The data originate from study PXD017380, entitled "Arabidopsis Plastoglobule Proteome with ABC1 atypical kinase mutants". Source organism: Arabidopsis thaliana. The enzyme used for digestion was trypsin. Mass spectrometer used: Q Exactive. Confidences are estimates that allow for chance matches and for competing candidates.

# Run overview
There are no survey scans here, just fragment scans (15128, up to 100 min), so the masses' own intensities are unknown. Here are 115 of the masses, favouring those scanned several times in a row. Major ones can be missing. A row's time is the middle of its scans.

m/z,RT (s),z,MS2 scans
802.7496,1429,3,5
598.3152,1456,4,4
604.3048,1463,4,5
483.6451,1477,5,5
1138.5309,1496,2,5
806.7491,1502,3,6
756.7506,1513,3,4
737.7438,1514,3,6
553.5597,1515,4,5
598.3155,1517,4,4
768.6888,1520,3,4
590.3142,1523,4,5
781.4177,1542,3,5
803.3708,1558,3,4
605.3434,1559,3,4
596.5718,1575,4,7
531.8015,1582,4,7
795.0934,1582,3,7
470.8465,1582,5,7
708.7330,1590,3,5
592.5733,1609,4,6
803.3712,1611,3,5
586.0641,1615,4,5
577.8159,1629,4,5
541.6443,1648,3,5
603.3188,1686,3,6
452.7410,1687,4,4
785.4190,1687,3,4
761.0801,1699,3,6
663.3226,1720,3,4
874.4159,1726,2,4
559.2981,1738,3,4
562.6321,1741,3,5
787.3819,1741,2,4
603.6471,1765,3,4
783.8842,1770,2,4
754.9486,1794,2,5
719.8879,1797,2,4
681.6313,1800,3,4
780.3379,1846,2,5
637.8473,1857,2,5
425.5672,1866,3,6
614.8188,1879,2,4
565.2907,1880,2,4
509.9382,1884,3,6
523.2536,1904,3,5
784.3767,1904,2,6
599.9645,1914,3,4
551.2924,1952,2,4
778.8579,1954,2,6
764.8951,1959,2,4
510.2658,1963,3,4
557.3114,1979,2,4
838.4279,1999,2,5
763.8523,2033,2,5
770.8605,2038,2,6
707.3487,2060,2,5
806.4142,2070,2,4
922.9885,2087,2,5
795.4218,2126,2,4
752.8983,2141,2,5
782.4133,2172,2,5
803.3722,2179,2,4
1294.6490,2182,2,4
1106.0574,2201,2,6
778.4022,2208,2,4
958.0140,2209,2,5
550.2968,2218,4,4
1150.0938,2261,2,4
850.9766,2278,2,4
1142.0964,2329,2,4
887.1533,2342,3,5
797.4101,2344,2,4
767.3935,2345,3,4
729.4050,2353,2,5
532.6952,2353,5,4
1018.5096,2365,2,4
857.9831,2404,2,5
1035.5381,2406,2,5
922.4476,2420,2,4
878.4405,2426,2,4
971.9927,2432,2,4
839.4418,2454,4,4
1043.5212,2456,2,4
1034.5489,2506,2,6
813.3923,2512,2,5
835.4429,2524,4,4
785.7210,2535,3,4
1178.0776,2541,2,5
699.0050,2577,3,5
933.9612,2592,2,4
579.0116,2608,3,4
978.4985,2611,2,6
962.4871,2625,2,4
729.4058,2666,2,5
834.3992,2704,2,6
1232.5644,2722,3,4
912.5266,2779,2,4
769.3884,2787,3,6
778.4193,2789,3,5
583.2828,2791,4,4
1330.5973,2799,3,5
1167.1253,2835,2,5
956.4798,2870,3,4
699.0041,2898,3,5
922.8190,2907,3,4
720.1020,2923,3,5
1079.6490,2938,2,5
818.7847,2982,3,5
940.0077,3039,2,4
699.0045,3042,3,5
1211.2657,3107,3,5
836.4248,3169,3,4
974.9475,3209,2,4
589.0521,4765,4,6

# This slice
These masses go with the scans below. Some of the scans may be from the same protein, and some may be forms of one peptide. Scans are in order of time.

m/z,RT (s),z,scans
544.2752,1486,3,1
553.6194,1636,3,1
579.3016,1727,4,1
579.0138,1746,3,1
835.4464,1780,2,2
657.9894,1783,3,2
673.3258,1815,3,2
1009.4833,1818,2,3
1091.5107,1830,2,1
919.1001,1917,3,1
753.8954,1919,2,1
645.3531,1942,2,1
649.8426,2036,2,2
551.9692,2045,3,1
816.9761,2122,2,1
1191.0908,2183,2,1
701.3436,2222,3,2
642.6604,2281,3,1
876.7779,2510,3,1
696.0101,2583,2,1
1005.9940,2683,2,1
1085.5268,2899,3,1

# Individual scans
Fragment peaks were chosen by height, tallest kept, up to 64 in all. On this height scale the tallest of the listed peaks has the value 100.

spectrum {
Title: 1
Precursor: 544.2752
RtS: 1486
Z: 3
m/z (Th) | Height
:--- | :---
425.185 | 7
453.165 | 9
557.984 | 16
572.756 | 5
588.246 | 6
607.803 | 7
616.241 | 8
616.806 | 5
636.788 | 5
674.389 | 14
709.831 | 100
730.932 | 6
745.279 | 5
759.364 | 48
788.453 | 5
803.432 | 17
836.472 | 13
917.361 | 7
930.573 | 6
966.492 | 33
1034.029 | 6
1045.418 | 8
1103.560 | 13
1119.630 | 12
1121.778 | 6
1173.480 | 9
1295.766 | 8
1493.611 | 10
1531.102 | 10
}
Peak annotations:
- y6, 674.389
- y7, 803.432
- y8, 966.492
- y9, 1103.560
- y10 2+, 616.806
- y12 2+, 709.831
- y13 2+, 759.364
- y10-H2O 2+, 607.803
Possible sequences: {"IVGEEHYETAQQVK": "99%"}
From: ATP synthase subunit beta, chloroplastic (atpB, P19366)

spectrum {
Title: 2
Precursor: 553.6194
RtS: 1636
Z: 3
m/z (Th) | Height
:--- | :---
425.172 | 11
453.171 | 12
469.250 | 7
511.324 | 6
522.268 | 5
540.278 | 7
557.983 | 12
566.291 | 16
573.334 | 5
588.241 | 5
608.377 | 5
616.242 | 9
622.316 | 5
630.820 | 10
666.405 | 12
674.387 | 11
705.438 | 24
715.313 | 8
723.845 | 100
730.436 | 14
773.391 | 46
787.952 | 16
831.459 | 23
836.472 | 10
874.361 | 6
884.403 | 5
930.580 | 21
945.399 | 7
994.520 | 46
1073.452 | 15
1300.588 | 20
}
Peak annotations:
- y7, 831.459
- y8, 994.520
- y9 2+, 566.291
- y10 2+, 630.820
- y12 2+, 723.845
- int(GEEH), 453.171
Possible sequences: {"IVGEEHYETAQRVK": "90%"}
From: a variant or close relative of ATP synthase subunit beta, chloroplastic (atpB, P19366)

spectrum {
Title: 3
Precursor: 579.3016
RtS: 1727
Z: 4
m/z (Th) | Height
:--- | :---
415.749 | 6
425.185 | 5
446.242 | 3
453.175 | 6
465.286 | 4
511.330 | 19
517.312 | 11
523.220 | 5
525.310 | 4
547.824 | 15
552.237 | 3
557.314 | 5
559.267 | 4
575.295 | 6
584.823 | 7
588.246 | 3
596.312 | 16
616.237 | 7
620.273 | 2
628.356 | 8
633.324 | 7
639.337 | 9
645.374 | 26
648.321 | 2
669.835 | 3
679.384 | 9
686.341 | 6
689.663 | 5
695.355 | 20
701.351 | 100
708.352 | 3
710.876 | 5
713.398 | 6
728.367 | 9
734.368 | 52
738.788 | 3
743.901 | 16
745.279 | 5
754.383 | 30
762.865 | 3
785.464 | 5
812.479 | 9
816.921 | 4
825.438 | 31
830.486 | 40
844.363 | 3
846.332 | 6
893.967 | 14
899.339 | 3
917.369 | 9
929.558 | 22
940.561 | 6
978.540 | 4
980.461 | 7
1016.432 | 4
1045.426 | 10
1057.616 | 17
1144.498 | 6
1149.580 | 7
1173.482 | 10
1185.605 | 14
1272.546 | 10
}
Peak annotations:
- y4, 517.312
- y5, 645.374
- y6, 830.486
- y6 2+, 415.749
- y7, 929.558
- y7 2+, 465.286
- y8, 1057.616
- y11 2+, 679.384
- y12 2+, 743.901
- y13 2+, 825.438
- y14 2+, 893.967
- y14 3+, 596.312
- y15 3+, 639.337
- y17 3+, 701.351
- y18 3+, 734.368
- y6-H2O, 812.479
- y9-NH3 2+, 584.823
- y13-NH3 2+, 816.921
- int(GEEH), 453.175
Possible sequences: {"IVGEEHYETAQQVK[Carbamidomethyl]QTLQR": "90%"}
From: ATP synthase subunit beta, chloroplastic (atpB, P19366)

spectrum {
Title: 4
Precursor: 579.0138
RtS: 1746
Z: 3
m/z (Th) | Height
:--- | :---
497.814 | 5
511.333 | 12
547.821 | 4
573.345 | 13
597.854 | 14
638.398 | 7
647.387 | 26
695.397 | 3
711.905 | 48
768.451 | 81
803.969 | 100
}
Peak annotations:
- y6, 638.398
- y9 2+, 497.814
- y13 2+, 711.905
- y14 2+, 768.451
- y15 2+, 803.969
- b11 2+, 597.854
- b12 2+, 647.387
- parent-NH3 3+, 573.345
Possible sequences: {"KAIEVAETVRPVPGLR": "90%"}
From: Large ribosomal subunit protein bL19cy (At5g47190, Q8RXX5)

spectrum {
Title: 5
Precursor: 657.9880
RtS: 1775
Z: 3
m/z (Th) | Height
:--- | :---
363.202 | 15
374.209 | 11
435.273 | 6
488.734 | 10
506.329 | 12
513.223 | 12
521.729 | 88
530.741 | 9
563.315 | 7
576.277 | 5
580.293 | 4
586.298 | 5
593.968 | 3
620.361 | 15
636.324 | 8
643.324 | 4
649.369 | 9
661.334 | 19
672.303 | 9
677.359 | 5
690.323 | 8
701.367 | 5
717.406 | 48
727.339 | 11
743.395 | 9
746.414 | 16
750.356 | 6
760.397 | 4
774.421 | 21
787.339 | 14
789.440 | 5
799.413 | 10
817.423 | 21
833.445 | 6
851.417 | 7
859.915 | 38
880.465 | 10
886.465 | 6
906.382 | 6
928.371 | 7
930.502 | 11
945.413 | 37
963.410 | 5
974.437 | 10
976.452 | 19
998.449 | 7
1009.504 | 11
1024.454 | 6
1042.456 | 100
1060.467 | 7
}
Peak annotations: no ion series assigned
Possible sequences: no peptide assigned

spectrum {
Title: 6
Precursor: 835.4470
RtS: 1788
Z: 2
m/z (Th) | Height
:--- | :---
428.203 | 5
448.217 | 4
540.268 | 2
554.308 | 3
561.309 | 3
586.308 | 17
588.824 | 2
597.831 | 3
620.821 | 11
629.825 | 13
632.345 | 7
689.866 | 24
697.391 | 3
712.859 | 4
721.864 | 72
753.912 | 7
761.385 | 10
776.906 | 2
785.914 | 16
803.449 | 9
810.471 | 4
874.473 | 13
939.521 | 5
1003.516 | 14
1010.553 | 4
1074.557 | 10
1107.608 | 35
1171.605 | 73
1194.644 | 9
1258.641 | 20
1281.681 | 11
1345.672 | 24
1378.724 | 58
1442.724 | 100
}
Peak annotations:
- y5, 561.309
- y6, 632.345
- y7, 761.385
- y8, 874.473
- y9, 1003.516
- y10, 1074.557
- y11, 1171.605
- y11 2+, 586.308
- y12, 1258.641
- y12 2+, 629.825
- y13, 1345.672
- y14, 1442.724
- y14 2+, 721.864
- y15 2+, 785.914
- y7-CH4SO, 697.391
- y8-CH4SO, 810.471
- y9-CH4SO, 939.521
- y10-CH4SO, 1010.553
- y11-CH4SO, 1107.608
- y11-CH4SO 2+, 554.308
- y12-CH4SO, 1194.644
- y12-H2O 2+, 620.821
- y13-CH4SO, 1281.681
- y14-CH4SO, 1378.724
- y14-CH4SO 2+, 689.866
- y14-H2O 2+, 712.859
- y15-CH4SO 2+, 753.912
- y15-H2O 2+, 776.906
- parent-CH4SO 2+, 803.449
- int(PAELE), 540.268
Possible sequences: {"VKPSSPAELEALM[Oxidation]GPK": "95%"}
From: Glycine cleavage system H protein 3, mitochondrial (GDH3, Q9LQL0)

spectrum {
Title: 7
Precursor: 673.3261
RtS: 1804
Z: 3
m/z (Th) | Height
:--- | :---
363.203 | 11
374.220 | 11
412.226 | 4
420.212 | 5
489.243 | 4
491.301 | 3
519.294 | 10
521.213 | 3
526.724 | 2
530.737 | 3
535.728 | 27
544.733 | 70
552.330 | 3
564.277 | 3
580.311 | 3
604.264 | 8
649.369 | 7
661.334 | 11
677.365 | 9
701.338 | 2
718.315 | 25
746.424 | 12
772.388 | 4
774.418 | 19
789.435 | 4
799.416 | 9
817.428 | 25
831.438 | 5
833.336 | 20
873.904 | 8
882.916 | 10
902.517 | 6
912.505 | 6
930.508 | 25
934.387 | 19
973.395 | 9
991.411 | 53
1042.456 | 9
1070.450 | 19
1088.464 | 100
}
Peak annotations:
- y3, 374.220
- y4, 489.243
- y5, 604.264
- y6, 718.315
- y7, 833.336
- y8, 934.387
- y9, 991.411
- y10, 1088.464
- y10 2+, 544.733
- y18 2+, 882.916
- b6, 519.294
- b10, 817.428
- b11, 930.508
- y9-H2O, 973.395
- y10-H2O, 1070.450
- y10-H2O 2+, 535.728
- y18-H2O 2+, 873.904
- b10-H2O, 799.416
- b11-H2O, 912.505
- a6, 491.301
- a11, 902.517
- int(PPPA), 363.203
Possible sequences: {"VGPPPAPSGGLPGTDNS[Formyl]DQAR": "90%"}
From: 16 kDa subunit of oxygen evolving system of photosystem II (At4g21280, A0A178UY46)

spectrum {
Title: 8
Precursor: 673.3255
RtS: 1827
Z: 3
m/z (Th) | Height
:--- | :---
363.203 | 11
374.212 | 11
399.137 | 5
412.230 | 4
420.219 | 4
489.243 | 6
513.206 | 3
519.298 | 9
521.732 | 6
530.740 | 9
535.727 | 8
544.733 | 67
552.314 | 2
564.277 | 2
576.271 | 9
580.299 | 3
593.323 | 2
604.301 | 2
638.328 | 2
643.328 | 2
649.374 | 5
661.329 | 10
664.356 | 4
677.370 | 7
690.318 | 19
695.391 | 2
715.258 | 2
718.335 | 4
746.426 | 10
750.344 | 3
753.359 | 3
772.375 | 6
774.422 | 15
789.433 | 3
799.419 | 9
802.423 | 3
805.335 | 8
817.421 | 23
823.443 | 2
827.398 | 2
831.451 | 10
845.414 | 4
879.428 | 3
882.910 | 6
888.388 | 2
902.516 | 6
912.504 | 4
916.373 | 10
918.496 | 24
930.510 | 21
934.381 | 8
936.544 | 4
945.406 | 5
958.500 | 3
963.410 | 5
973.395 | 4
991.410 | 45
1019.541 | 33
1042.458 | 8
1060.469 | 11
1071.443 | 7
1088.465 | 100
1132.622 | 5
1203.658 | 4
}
Same precursor as scan 7 and at about the same time. A modification may sit on another residue here, which would move the fragments between the two sites. Recurring here: scan 7's b11, y3, y4, y8, y9, y10, y10 2+ and y18 2+.
Peak annotations:
- y3, 374.212
- y4, 489.243
- y5, 576.271
- y6, 690.318
- y7, 805.335
- y8, 934.381
- y9, 991.410
- y10, 1088.465
- y10 2+, 544.733
- y15 2+, 750.344
- y18 2+, 882.910
- b6, 519.298
- b10, 817.421
- b11, 930.510
- y8-H2O, 916.373
- y9-H2O, 973.395
- y10-NH3, 1071.443
- y10-H2O 2+, 535.727
- b10-H2O, 799.419
- b11-H2O, 912.504
- a11, 902.516
- int(PPPA), 363.203
Possible sequences: {"VGPPPAPSGGLPGT[Formyl]DNSDQAR": "90%"}
From: 16 kDa subunit of oxygen evolving system of photosystem II (At4g21280, A0A178UY46)

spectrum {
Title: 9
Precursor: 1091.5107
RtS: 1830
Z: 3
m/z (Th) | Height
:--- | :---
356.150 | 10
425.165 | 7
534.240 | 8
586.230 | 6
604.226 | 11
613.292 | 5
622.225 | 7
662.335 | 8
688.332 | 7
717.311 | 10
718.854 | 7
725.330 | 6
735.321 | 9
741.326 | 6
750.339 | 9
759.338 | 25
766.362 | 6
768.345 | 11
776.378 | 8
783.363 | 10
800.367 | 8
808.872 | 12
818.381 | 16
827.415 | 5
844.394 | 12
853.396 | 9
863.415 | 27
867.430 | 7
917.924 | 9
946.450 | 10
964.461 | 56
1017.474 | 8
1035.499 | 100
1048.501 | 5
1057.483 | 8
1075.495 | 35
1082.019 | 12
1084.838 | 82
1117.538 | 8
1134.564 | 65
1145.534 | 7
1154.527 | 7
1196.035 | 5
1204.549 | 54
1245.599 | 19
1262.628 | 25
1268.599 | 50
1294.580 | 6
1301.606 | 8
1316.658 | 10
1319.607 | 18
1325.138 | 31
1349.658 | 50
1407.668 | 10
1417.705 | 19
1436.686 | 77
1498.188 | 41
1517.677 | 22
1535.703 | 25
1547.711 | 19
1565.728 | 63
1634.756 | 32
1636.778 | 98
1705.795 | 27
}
Peak annotations:
- y4, 534.240
- y5, 662.335
- y6, 776.378
- y9, 1035.499
- y10, 1134.564
- y11, 1262.628
- y12, 1349.658
- y13, 1436.686
- y13 2+, 718.854
- y14, 1565.728
- y14 2+, 783.363
- y15, 1636.778
- y23 2+, 1268.599
- y24 2+, 1325.138
- b5, 622.225
- b6, 735.321
- b7, 863.415
- b8, 964.461
- b11, 1319.607
- b13, 1535.703
- b13 2+, 768.345
- b14, 1634.756
- b15, 1705.795
- b15 2+, 853.396
- b16 2+, 917.924
- b22 2+, 1204.549
- b27 2+, 1498.188
- y9-H2O, 1017.474
- y10-NH3, 1117.538
- y11-NH3, 1245.599
- y14-H2O, 1547.711
- b5-H2O, 604.226
- b6-H2O, 717.311
- b8-H2O, 946.450
- b9-H2O, 1075.495
- b11-H2O, 1301.606
- b13-H2O, 1517.677
- b14-H2O 2+, 808.872
- b15-H2O 2+, 844.394
- b21-NH3 2+, 1145.534
- b22-NH3 2+, 1196.035
- parent-H2O 3+, 1084.838
Possible sequences: {"EFESELKTEPEESVAESSQVATSNKEEEK as its M+2 isotope": "99%"}
From: Sec-independent protein translocase protein TATA, chloroplastic (TATA, Q9LKU2)

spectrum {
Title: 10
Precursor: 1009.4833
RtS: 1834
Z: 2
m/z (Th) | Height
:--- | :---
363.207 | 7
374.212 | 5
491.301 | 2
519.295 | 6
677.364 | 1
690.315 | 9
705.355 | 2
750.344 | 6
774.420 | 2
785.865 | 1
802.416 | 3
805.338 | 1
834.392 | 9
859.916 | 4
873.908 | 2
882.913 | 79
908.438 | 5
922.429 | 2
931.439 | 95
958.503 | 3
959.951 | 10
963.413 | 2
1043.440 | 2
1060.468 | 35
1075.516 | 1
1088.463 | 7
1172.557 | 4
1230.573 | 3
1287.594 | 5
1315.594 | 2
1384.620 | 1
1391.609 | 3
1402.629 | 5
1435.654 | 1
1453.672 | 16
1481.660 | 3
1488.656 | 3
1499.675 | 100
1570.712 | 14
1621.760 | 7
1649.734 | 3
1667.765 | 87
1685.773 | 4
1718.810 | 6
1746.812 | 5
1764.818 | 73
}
The same neutral mass as scan 8, in a different charge state and at about the same time. A modification may sit on another residue here, which would move the fragments between the two sites. The peaks in common include that scan's b6, y3, y6, y7, y15 2+ and y18 2+.
Peak annotations:
- y3, 374.212
- y6, 690.315
- y7, 805.338
- y9, 963.413
- y10, 1060.468
- y12, 1230.573
- y13, 1287.594
- y14, 1402.629
- y15, 1499.675
- y15 2+, 750.344
- y16, 1570.712
- y16 2+, 785.865
- y17, 1667.765
- y17 2+, 834.392
- y18, 1764.818
- y18 2+, 882.913
- y19 2+, 931.439
- y20 2+, 959.951
- b6, 519.295
- b11, 958.503
- y10-NH3, 1043.440
- y14-H2O, 1384.620
- y15-H2O, 1481.660
- y18-H2O, 1746.812
- y18-H2O 2+, 873.908
- y19-H2O 2+, 922.429
- a6, 491.301
- int(PPPA), 363.207
Possible sequences: {"VGPPPAPS[Formyl]GGLPGTDNSDQAR": "90%"}
From: 16 kDa subunit of oxygen evolving system of photosystem II (At4g21280, A0A178UY46)

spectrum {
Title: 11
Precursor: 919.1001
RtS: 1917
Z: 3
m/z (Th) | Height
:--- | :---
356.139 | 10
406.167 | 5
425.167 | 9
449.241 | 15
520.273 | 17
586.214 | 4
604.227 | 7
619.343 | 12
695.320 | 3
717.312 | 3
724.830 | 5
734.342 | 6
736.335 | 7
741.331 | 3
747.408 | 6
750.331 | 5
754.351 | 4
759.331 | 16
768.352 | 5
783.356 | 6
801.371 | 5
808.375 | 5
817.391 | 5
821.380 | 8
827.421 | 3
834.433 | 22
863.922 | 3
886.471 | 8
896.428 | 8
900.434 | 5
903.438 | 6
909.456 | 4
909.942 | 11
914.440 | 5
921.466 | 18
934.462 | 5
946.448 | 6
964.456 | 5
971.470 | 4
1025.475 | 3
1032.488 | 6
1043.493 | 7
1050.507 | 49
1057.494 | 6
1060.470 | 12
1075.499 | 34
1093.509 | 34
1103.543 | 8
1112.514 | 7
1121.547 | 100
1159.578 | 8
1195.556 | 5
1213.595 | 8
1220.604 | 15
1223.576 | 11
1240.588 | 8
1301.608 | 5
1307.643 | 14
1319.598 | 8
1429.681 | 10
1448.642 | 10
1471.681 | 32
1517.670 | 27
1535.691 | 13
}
Peak annotations:
- y4, 449.241
- y5, 520.273
- y6, 619.343
- y7, 747.408
- y8, 834.433
- y9, 921.466
- y10, 1050.507
- y11, 1121.547
- y12, 1220.604
- y13, 1307.643
- y15 2+, 783.356
- y17 2+, 896.428
- b3, 406.167
- b8, 964.456
- b9, 1093.509
- b11, 1319.598
- b12, 1448.642
- b12 2+, 724.830
- b13, 1535.691
- b13 2+, 768.352
- y8-NH3, 817.391
- y9-H2O, 903.438
- y10-H2O, 1032.488
- y11-H2O, 1103.543
- b5-H2O, 604.227
- b6-H2O, 717.312
- b8-H2O, 946.448
- b9-H2O, 1075.499
- b11-H2O, 1301.608
- b13-H2O, 1517.670
- b13-H2O 2+, 759.331
- b19-NH3 2+, 1060.470
- b22-H2O 2+, 1195.556
Possible sequences: {"EFESELKTEPEESVAESSQVATSNK": "99%"}
From: Sec-independent protein translocase protein TATA, chloroplastic (TATA, Q9LKU2)

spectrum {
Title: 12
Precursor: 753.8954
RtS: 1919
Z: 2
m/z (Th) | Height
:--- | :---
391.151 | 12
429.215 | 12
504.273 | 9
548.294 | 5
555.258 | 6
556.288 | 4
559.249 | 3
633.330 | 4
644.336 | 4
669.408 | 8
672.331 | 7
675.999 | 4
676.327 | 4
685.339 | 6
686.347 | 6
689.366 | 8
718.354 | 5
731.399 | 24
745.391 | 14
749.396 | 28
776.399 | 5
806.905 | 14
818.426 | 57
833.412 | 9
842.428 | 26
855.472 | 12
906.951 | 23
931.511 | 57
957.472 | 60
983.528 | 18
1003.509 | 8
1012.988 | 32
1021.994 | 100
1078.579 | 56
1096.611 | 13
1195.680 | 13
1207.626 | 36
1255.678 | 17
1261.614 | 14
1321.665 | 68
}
Peak annotations:
- y4, 504.273
- y7, 731.399
- y8, 818.426
- y9, 931.511
- y10, 1078.579
- y11, 1207.626
- y12, 1321.665
- b4, 429.215
- b6, 689.366
- b7, 776.399
- b8, 833.412
- b10, 1003.509
- b12, 1261.614
- b5-NH3, 559.249
- b6-NH3, 672.331
- parent-NH3 2+, 745.391
Possible sequences: {"GKNEFLSGVAEEVK": "99%"}
From: Preprotein translocase subunit SECE1 (SECE1, O23342)

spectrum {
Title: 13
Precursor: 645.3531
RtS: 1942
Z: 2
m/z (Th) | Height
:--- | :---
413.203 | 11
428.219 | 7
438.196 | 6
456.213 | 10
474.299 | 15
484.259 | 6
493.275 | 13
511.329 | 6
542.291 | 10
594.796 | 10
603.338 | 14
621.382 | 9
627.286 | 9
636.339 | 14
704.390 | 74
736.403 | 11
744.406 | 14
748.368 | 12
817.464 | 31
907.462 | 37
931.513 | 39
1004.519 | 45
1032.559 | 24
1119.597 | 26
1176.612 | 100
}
Peak annotations:
- y4, 474.299
- y5, 603.338
- y6, 704.390
- y7, 817.464
- y8, 931.513
- y9, 1032.559
- y10, 1119.597
- y11, 1176.612
- b5-NH3, 456.213
- parent-H2O 2+, 636.339
Possible sequences: {"IGSTNITES[Formyl]IVK": "85%"}
From: Small ribosomal subunit protein uS8c (rps8, P56801)

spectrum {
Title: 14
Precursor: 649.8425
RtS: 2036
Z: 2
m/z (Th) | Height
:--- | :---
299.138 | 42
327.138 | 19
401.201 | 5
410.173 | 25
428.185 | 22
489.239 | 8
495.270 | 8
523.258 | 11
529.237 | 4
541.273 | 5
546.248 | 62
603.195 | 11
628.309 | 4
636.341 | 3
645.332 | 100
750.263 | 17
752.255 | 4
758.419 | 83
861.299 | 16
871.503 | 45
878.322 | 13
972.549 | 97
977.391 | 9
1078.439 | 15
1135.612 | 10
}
Peak annotations:
- y4, 489.239
- y6, 645.332
- y7, 758.419
- y8, 871.503
- y9, 972.549
- y10, 1135.612
- b2, 327.138
- b3, 428.185
- b4, 541.273
- y5-NH3, 529.237
- y6-NH3, 628.309
- b3-H2O, 410.173
- b4-H2O, 523.258
- b5-H2O, 636.341
- a2, 299.138
Possible sequences: {"YYTLIVGANER": "99%"}
From: Photosynthetic NDH subunit of lumenal location 1, chloroplastic (PNSL1, O80634)

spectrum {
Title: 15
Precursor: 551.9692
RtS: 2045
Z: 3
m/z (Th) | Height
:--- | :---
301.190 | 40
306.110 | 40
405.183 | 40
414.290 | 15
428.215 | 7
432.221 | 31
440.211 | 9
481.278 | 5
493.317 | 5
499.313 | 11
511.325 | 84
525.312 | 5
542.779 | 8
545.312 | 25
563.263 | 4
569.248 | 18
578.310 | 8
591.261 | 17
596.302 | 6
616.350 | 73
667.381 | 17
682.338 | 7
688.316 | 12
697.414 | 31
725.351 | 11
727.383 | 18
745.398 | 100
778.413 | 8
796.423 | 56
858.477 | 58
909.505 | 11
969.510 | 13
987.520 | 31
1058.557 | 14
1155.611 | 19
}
Relative to scan 6, this peptide measures about 15.99 Da lighter. Moved by the same mass: that scan's y5 to 545.312, y6 to 616.350, y7 to 745.398, y8 to 858.477, y9 to 987.520.
Peak annotations:
- y3, 301.190
- y5, 545.312
- y6, 616.350
- y7, 745.398
- y8, 858.477
- y9, 987.520
- y10, 1058.557
- y11, 1155.611
- y11 2+, 578.310
- b7, 667.381
- b8, 796.423
- b9, 909.505
- y7-H2O, 727.383
- y9-H2O, 969.510
- b5-H2O, 481.278
- b8-H2O, 778.413
Possible sequences: {"VKPSSPAELEALMGPK": "99%"}
From: Glycine cleavage system H protein 3, mitochondrial (GDH3, Q9LQL0)

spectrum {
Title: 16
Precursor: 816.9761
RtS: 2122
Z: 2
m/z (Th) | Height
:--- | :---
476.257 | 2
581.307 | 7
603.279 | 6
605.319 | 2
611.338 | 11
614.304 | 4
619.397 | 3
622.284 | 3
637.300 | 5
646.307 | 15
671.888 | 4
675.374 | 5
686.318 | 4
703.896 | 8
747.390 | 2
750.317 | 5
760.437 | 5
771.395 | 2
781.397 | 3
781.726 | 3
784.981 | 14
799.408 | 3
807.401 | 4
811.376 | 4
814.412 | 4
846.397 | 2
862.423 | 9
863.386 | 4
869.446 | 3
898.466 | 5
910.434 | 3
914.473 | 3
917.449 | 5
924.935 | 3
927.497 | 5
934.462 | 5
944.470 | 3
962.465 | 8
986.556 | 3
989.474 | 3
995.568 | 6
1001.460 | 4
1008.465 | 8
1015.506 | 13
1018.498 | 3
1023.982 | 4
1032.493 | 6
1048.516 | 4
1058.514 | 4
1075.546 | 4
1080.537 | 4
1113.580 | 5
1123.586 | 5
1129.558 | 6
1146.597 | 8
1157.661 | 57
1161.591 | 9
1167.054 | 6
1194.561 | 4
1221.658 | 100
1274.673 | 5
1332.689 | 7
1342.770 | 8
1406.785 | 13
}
Peak annotations:
- y5, 619.397
- y8, 995.568
- y10, 1221.658
- y10 2+, 611.338
- y11 2+, 675.374
- y12, 1406.785
- y12 2+, 703.896
- y13 2+, 760.437
- b10, 1161.591
- b10 2+, 581.307
- b11, 1274.673
- y10-CH4SO, 1157.661
- b8-NH3, 898.466
- parent-CH4SO 2+, 784.981
- int(PENYV), 603.279
- int(PENYVM[Oxidation]), 750.317
Possible sequences: {"IIGKPENYVM[Oxidation]IVLK": "99%"}
From: hypothetical protein (AT9943_LOCUS18056, A0A7G2F4B9)

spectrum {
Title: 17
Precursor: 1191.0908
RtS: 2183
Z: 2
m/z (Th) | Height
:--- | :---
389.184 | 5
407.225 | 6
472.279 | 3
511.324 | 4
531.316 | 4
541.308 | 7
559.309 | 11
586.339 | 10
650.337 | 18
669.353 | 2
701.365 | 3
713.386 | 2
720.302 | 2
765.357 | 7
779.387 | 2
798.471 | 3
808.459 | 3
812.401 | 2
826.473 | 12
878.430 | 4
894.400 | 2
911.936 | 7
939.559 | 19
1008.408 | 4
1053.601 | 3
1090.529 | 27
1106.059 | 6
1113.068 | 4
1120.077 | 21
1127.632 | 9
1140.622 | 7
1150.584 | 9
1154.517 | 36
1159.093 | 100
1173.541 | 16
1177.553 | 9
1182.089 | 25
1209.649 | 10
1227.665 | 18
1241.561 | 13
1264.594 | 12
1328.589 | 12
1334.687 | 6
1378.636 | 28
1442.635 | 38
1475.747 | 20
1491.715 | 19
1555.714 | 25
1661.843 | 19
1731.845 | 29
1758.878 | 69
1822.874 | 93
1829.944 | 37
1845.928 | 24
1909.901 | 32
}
Peak annotations:
- y5, 650.337
- y6, 765.357
- y7, 894.400
- y9, 1154.517
- y10, 1241.561
- y11, 1328.589
- y12, 1442.635
- y13, 1555.714
- y16, 1822.874
- y16 2+, 911.936
- y17, 1909.901
- b4, 472.279
- b5, 559.309
- b7, 713.386
- b8, 826.473
- b9, 939.559
- b10, 1053.601
- b11, 1140.622
- b12, 1227.665
- b16, 1731.845
- y5-CH4SO, 586.339
- y6-CH4SO, 701.365
- y9-CH4SO, 1090.529
- y10-CH4SO, 1177.553
- y11-CH4SO, 1264.594
- y12-CH4SO, 1378.636
- y13-CH4SO, 1491.715
- y16-CH4SO, 1758.878
- b5-H2O, 541.308
- b8-H2O, 808.459
- b12-H2O, 1209.649
- a5, 531.316
- a8, 798.471
- parent-CH4SO 2+, 1159.093
- parent-H2O 2+, 1182.089
Possible sequences: {"KLTESPGLINSSPYEDGWM[Oxidation]IK": "99%"}
From: Glycine cleavage system H protein 3, mitochondrial (GDH3, Q9LQL0) (or a close relative)

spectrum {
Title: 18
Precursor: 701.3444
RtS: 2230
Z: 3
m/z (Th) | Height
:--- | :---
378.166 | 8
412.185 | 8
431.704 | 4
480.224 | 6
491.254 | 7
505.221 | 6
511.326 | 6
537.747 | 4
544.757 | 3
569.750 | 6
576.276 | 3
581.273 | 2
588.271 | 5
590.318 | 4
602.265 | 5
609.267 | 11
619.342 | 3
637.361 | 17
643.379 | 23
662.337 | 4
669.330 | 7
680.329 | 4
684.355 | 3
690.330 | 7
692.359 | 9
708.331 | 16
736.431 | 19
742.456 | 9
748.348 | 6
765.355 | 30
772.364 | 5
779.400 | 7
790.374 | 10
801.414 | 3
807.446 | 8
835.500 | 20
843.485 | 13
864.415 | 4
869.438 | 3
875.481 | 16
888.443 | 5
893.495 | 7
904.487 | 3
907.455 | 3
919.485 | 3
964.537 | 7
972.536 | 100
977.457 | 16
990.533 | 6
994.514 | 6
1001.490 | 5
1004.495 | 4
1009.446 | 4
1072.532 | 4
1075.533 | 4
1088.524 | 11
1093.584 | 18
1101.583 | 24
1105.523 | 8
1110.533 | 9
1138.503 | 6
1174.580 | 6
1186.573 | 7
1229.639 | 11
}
Peak annotations:
- y5, 637.361
- y6, 736.431
- y7, 835.500
- y8, 964.537
- y9, 1093.584
- y11 2+, 669.330
- b4, 480.224
- b5, 609.267
- b6, 708.331
- b7, 765.355
- b8 2+, 431.704
- b9, 1009.446
- b9 2+, 505.221
- b10, 1138.503
- b10 2+, 569.750
- y5-H2O, 619.342
- b6-H2O, 690.330
- a5, 581.273
- int(VYD), 378.166
- int(EVVY), 491.254
Possible sequences: {"NDIHEVGPM[Oxidation]EEVVYDLVK": "99%"}
From: Photosynthetic NDH subunit of lumenal location 1, chloroplastic (PNSL1, O80634)

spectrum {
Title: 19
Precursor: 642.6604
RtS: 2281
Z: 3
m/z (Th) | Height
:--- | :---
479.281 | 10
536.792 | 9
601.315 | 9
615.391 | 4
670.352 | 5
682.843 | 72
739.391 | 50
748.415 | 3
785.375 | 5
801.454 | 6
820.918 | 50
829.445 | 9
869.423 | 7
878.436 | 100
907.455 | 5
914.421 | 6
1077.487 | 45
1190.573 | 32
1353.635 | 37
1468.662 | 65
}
Peak annotations:
- y5, 615.391
- y7, 801.454
- y8 2+, 479.281
- y9 2+, 536.792
- y10 2+, 601.315
- y11 2+, 682.843
- y12 2+, 739.391
- y13 2+, 820.918
- y14 2+, 878.436
- y14-H2O 2+, 869.423
Possible sequences: {"GLDYIYEDRGEVLDLR": "99%"}
From: NAD(P)H-quinone oxidoreductase subunit O, chloroplastic (ndhO, Q9S829)

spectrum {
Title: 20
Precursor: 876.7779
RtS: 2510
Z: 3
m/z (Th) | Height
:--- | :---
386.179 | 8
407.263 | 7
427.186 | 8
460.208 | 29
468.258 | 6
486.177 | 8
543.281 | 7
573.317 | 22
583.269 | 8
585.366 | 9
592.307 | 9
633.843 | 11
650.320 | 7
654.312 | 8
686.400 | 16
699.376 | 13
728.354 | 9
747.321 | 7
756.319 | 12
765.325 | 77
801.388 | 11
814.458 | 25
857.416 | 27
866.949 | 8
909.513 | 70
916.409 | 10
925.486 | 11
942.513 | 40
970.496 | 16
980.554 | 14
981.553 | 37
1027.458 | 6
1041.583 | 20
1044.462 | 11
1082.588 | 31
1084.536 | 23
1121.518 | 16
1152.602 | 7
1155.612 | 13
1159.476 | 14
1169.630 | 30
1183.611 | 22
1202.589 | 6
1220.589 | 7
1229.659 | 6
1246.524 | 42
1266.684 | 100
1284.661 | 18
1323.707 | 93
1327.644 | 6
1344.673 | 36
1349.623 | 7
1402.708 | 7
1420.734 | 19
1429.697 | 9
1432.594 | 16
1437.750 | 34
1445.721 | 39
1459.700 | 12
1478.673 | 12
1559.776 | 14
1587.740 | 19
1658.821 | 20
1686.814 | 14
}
Peak annotations:
- y5, 573.317
- y6, 686.400
- y7, 814.458
- y8, 942.513
- y9, 1041.583
- y11, 1344.673
- y12, 1445.721
- y14, 1658.821
- b5, 543.281
- b8, 857.416
- b9, 970.496
- b10, 1084.536
- b11, 1183.611
- b11 2+, 592.307
- b12, 1284.661
- b14, 1587.740
- b15, 1686.814
- y3-NH3, 386.179
- y8-NH3, 925.486
- y11-NH3, 1327.644
- a11, 1155.612
Possible sequences: {"GRDTLGQEINVTC[Carbamidomethyl]E[Methyl]VQQLLGNNR": "90%"}
From: ATP synthase subunit beta, chloroplastic (atpB, P19366)

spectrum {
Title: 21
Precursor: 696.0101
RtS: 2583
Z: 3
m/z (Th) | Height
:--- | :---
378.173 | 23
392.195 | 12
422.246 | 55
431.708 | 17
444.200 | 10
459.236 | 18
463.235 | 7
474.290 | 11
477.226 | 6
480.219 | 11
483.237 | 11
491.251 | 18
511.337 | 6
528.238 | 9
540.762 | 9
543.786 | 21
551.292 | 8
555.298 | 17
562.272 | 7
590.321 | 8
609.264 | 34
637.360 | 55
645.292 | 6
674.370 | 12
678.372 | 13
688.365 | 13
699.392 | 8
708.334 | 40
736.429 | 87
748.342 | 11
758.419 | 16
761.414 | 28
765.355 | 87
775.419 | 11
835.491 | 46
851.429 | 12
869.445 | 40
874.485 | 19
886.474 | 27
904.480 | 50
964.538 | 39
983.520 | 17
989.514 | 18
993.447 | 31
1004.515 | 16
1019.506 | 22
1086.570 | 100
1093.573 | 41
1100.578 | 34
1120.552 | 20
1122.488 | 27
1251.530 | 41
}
Against scan 18, the neutral mass is about 16.00 Da lighter. The peaks in common include scan 18's b6, b7, b8 2+, y5, y6, y7, y8 and y9. Shifted by that mass: that scan's b9 to 993.447, b10 to 1122.488.
Peak annotations:
- y4, 474.290
- y5, 637.360
- y6, 736.429
- y7, 835.491
- y8, 964.538
- y9, 1093.573
- b4, 480.219
- b5, 609.264
- b6, 708.334
- b7, 765.355
- b8 2+, 431.708
- b9, 993.447
- b10, 1122.488
- b11, 1251.530
- int(EVVY), 491.251
Possible sequences: {"NDIHEVGPMEEVVYDLVK": "99%"}
From: Photosynthetic NDH subunit of lumenal location 1, chloroplastic (PNSL1, O80634)
Probably mixed in: KFETLSYLPDLTDVELAK/3 at m/z 694.71, with y6 674.370, y7 775.419, b7 869.445, y10 1100.578

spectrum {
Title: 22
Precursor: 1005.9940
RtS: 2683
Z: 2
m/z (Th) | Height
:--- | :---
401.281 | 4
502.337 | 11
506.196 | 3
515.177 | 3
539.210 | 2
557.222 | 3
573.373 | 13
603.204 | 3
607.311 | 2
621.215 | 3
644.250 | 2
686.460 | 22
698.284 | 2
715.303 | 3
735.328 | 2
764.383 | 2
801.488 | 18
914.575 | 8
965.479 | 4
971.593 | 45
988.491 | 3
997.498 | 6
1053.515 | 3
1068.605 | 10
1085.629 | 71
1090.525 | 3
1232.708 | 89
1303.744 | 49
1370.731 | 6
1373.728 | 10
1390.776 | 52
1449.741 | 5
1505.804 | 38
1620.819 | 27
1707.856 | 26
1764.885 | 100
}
Peak annotations:
- y4, 502.337
- y5, 573.373
- y6, 686.460
- y7, 801.488
- y8, 914.575
- y9, 971.593
- y10, 1085.629
- y11, 1232.708
- y12, 1303.744
- y13, 1390.776
- y14, 1505.804
- y15, 1620.819
- y16, 1707.856
- y17, 1764.885
- b5, 506.196
- b6, 621.215
- y10-NH3, 1068.605
- b6-CH4SO, 557.222
- b6-H2O, 603.204
- parent-NH3 2+, 997.498
Possible sequences: {"M[Oxidation]VGSDDSAFNGLDLATLIR": "99%"}
From: Uncharacterized protein (Q9LT18)

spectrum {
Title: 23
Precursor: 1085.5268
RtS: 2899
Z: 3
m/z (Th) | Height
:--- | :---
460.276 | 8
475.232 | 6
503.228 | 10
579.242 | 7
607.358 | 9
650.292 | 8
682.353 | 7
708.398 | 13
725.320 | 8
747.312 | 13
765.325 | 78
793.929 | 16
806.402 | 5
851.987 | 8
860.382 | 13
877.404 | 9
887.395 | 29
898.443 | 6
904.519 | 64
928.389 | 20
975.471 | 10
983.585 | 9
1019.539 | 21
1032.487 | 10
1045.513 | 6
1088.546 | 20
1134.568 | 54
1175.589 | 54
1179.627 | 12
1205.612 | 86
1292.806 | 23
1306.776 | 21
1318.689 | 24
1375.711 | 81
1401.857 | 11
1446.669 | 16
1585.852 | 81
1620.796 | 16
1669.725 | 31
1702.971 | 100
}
Peak annotations:
- y4, 460.276
- y6, 708.398
- y8, 904.519
- y9, 1019.539
- y10, 1134.568
- y11, 1205.612
- y12, 1318.689
- y13, 1375.711
- y15, 1585.852
- y22 2+, 1175.589
- b16, 1669.725
- b8-NH3, 725.320
- b9-H2O, 887.395
- int(PGGQY), 503.228
- int(PGGQYF), 650.292
Possible sequences: {"GVGEGNDLYPGGQYFDPLGLADDPVTFAELK": "90%"}
From: Chlorophyll a-b binding protein 3, chloroplastic (LHCB3, Q9S7M0)

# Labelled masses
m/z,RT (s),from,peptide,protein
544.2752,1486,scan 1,IVGEEHYETAQQVK,atpB
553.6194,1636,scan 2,IVGEEHYETAQRVK,a variant or close relative of atpB
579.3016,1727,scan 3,IVGEEHYETAQQVK[Carbamidomethyl]QTLQR,atpB
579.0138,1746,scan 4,KAIEVAETVRPVPGLR,At5g47190
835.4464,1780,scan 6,VKPSSPAELEALM[Oxidation]GPK,GDH3
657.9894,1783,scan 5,unassigned,-
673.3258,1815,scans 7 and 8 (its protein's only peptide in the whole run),VGPPPAPSGGLPGTDNS[Formyl]DQAR,16 kDa subunit of oxygen evolving system of photosystem II (A0A178UY46) (rests on one peptide)
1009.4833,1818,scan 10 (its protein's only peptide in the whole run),VGPPPAPS[Formyl]GGLPGTDNSDQAR,16 kDa subunit of oxygen evolving system of photosystem II (A0A178UY46) (rests on one peptide)
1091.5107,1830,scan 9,EFESELKTEPEESVAESSQVATSNKEEEK as its M+2 isotope,TATA
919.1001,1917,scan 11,EFESELKTEPEESVAESSQVATSNK,TATA
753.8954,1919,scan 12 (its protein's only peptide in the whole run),GKNEFLSGVAEEVK,SECE1 (rests on one peptide)
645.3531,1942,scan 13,IGSTNITES[Formyl]IVK,rps8
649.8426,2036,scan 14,YYTLIVGANER,PNSL1
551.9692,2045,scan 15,VKPSSPAELEALMGPK,GDH3
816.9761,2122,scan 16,IIGKPENYVM[Oxidation]IVLK,hypothetical protein (A0A7G2F4B9)
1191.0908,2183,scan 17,KLTESPGLINSSPYEDGWM[Oxidation]IK,GDH3 (or a close relative)
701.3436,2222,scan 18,NDIHEVGPM[Oxidation]EEVVYDLVK,PNSL1
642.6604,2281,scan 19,GLDYIYEDRGEVLDLR,ndhO
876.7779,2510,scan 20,GRDTLGQEINVTC[Carbamidomethyl]E[Methyl]VQQLLGNNR,atpB
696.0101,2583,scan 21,NDIHEVGPMEEVVYDLVK,PNSL1
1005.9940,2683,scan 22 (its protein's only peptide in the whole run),M[Oxidation]VGSDDSAFNGLDLATLIR,Uncharacterized protein (Q9LT18) (rests on one peptide)
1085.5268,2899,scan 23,GVGEGNDLYPGGQYFDPLGLADDPVTFAELK,LHCB3

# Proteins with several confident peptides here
- Scans 1, 2, 3 and 20: 4 peptides of ATP synthase subunit beta, chloroplastic (atpB, P19366) or of its close relatives.
- Scans 6, 15 and 17: 2 peptides of Glycine cleavage system H protein 3, mitochondrial (GDH3, Q9LQL0). These scans cover residues 117-153 of its 166 residues. 1 of the peptides could also come from a close relative.
- Scans 9 and 11: 2 peptides of Sec-independent protein translocase protein TATA, chloroplastic (TATA, Q9LKU2). These scans cover residues 107-135 of its 147 residues.
- Scans 14, 18 and 21: 2 peptides of Photosynthetic NDH subunit of lumenal location 1, chloroplastic (PNSL1, O80634). These scans cover residues 138-155 and 207-217 of its 238 residues.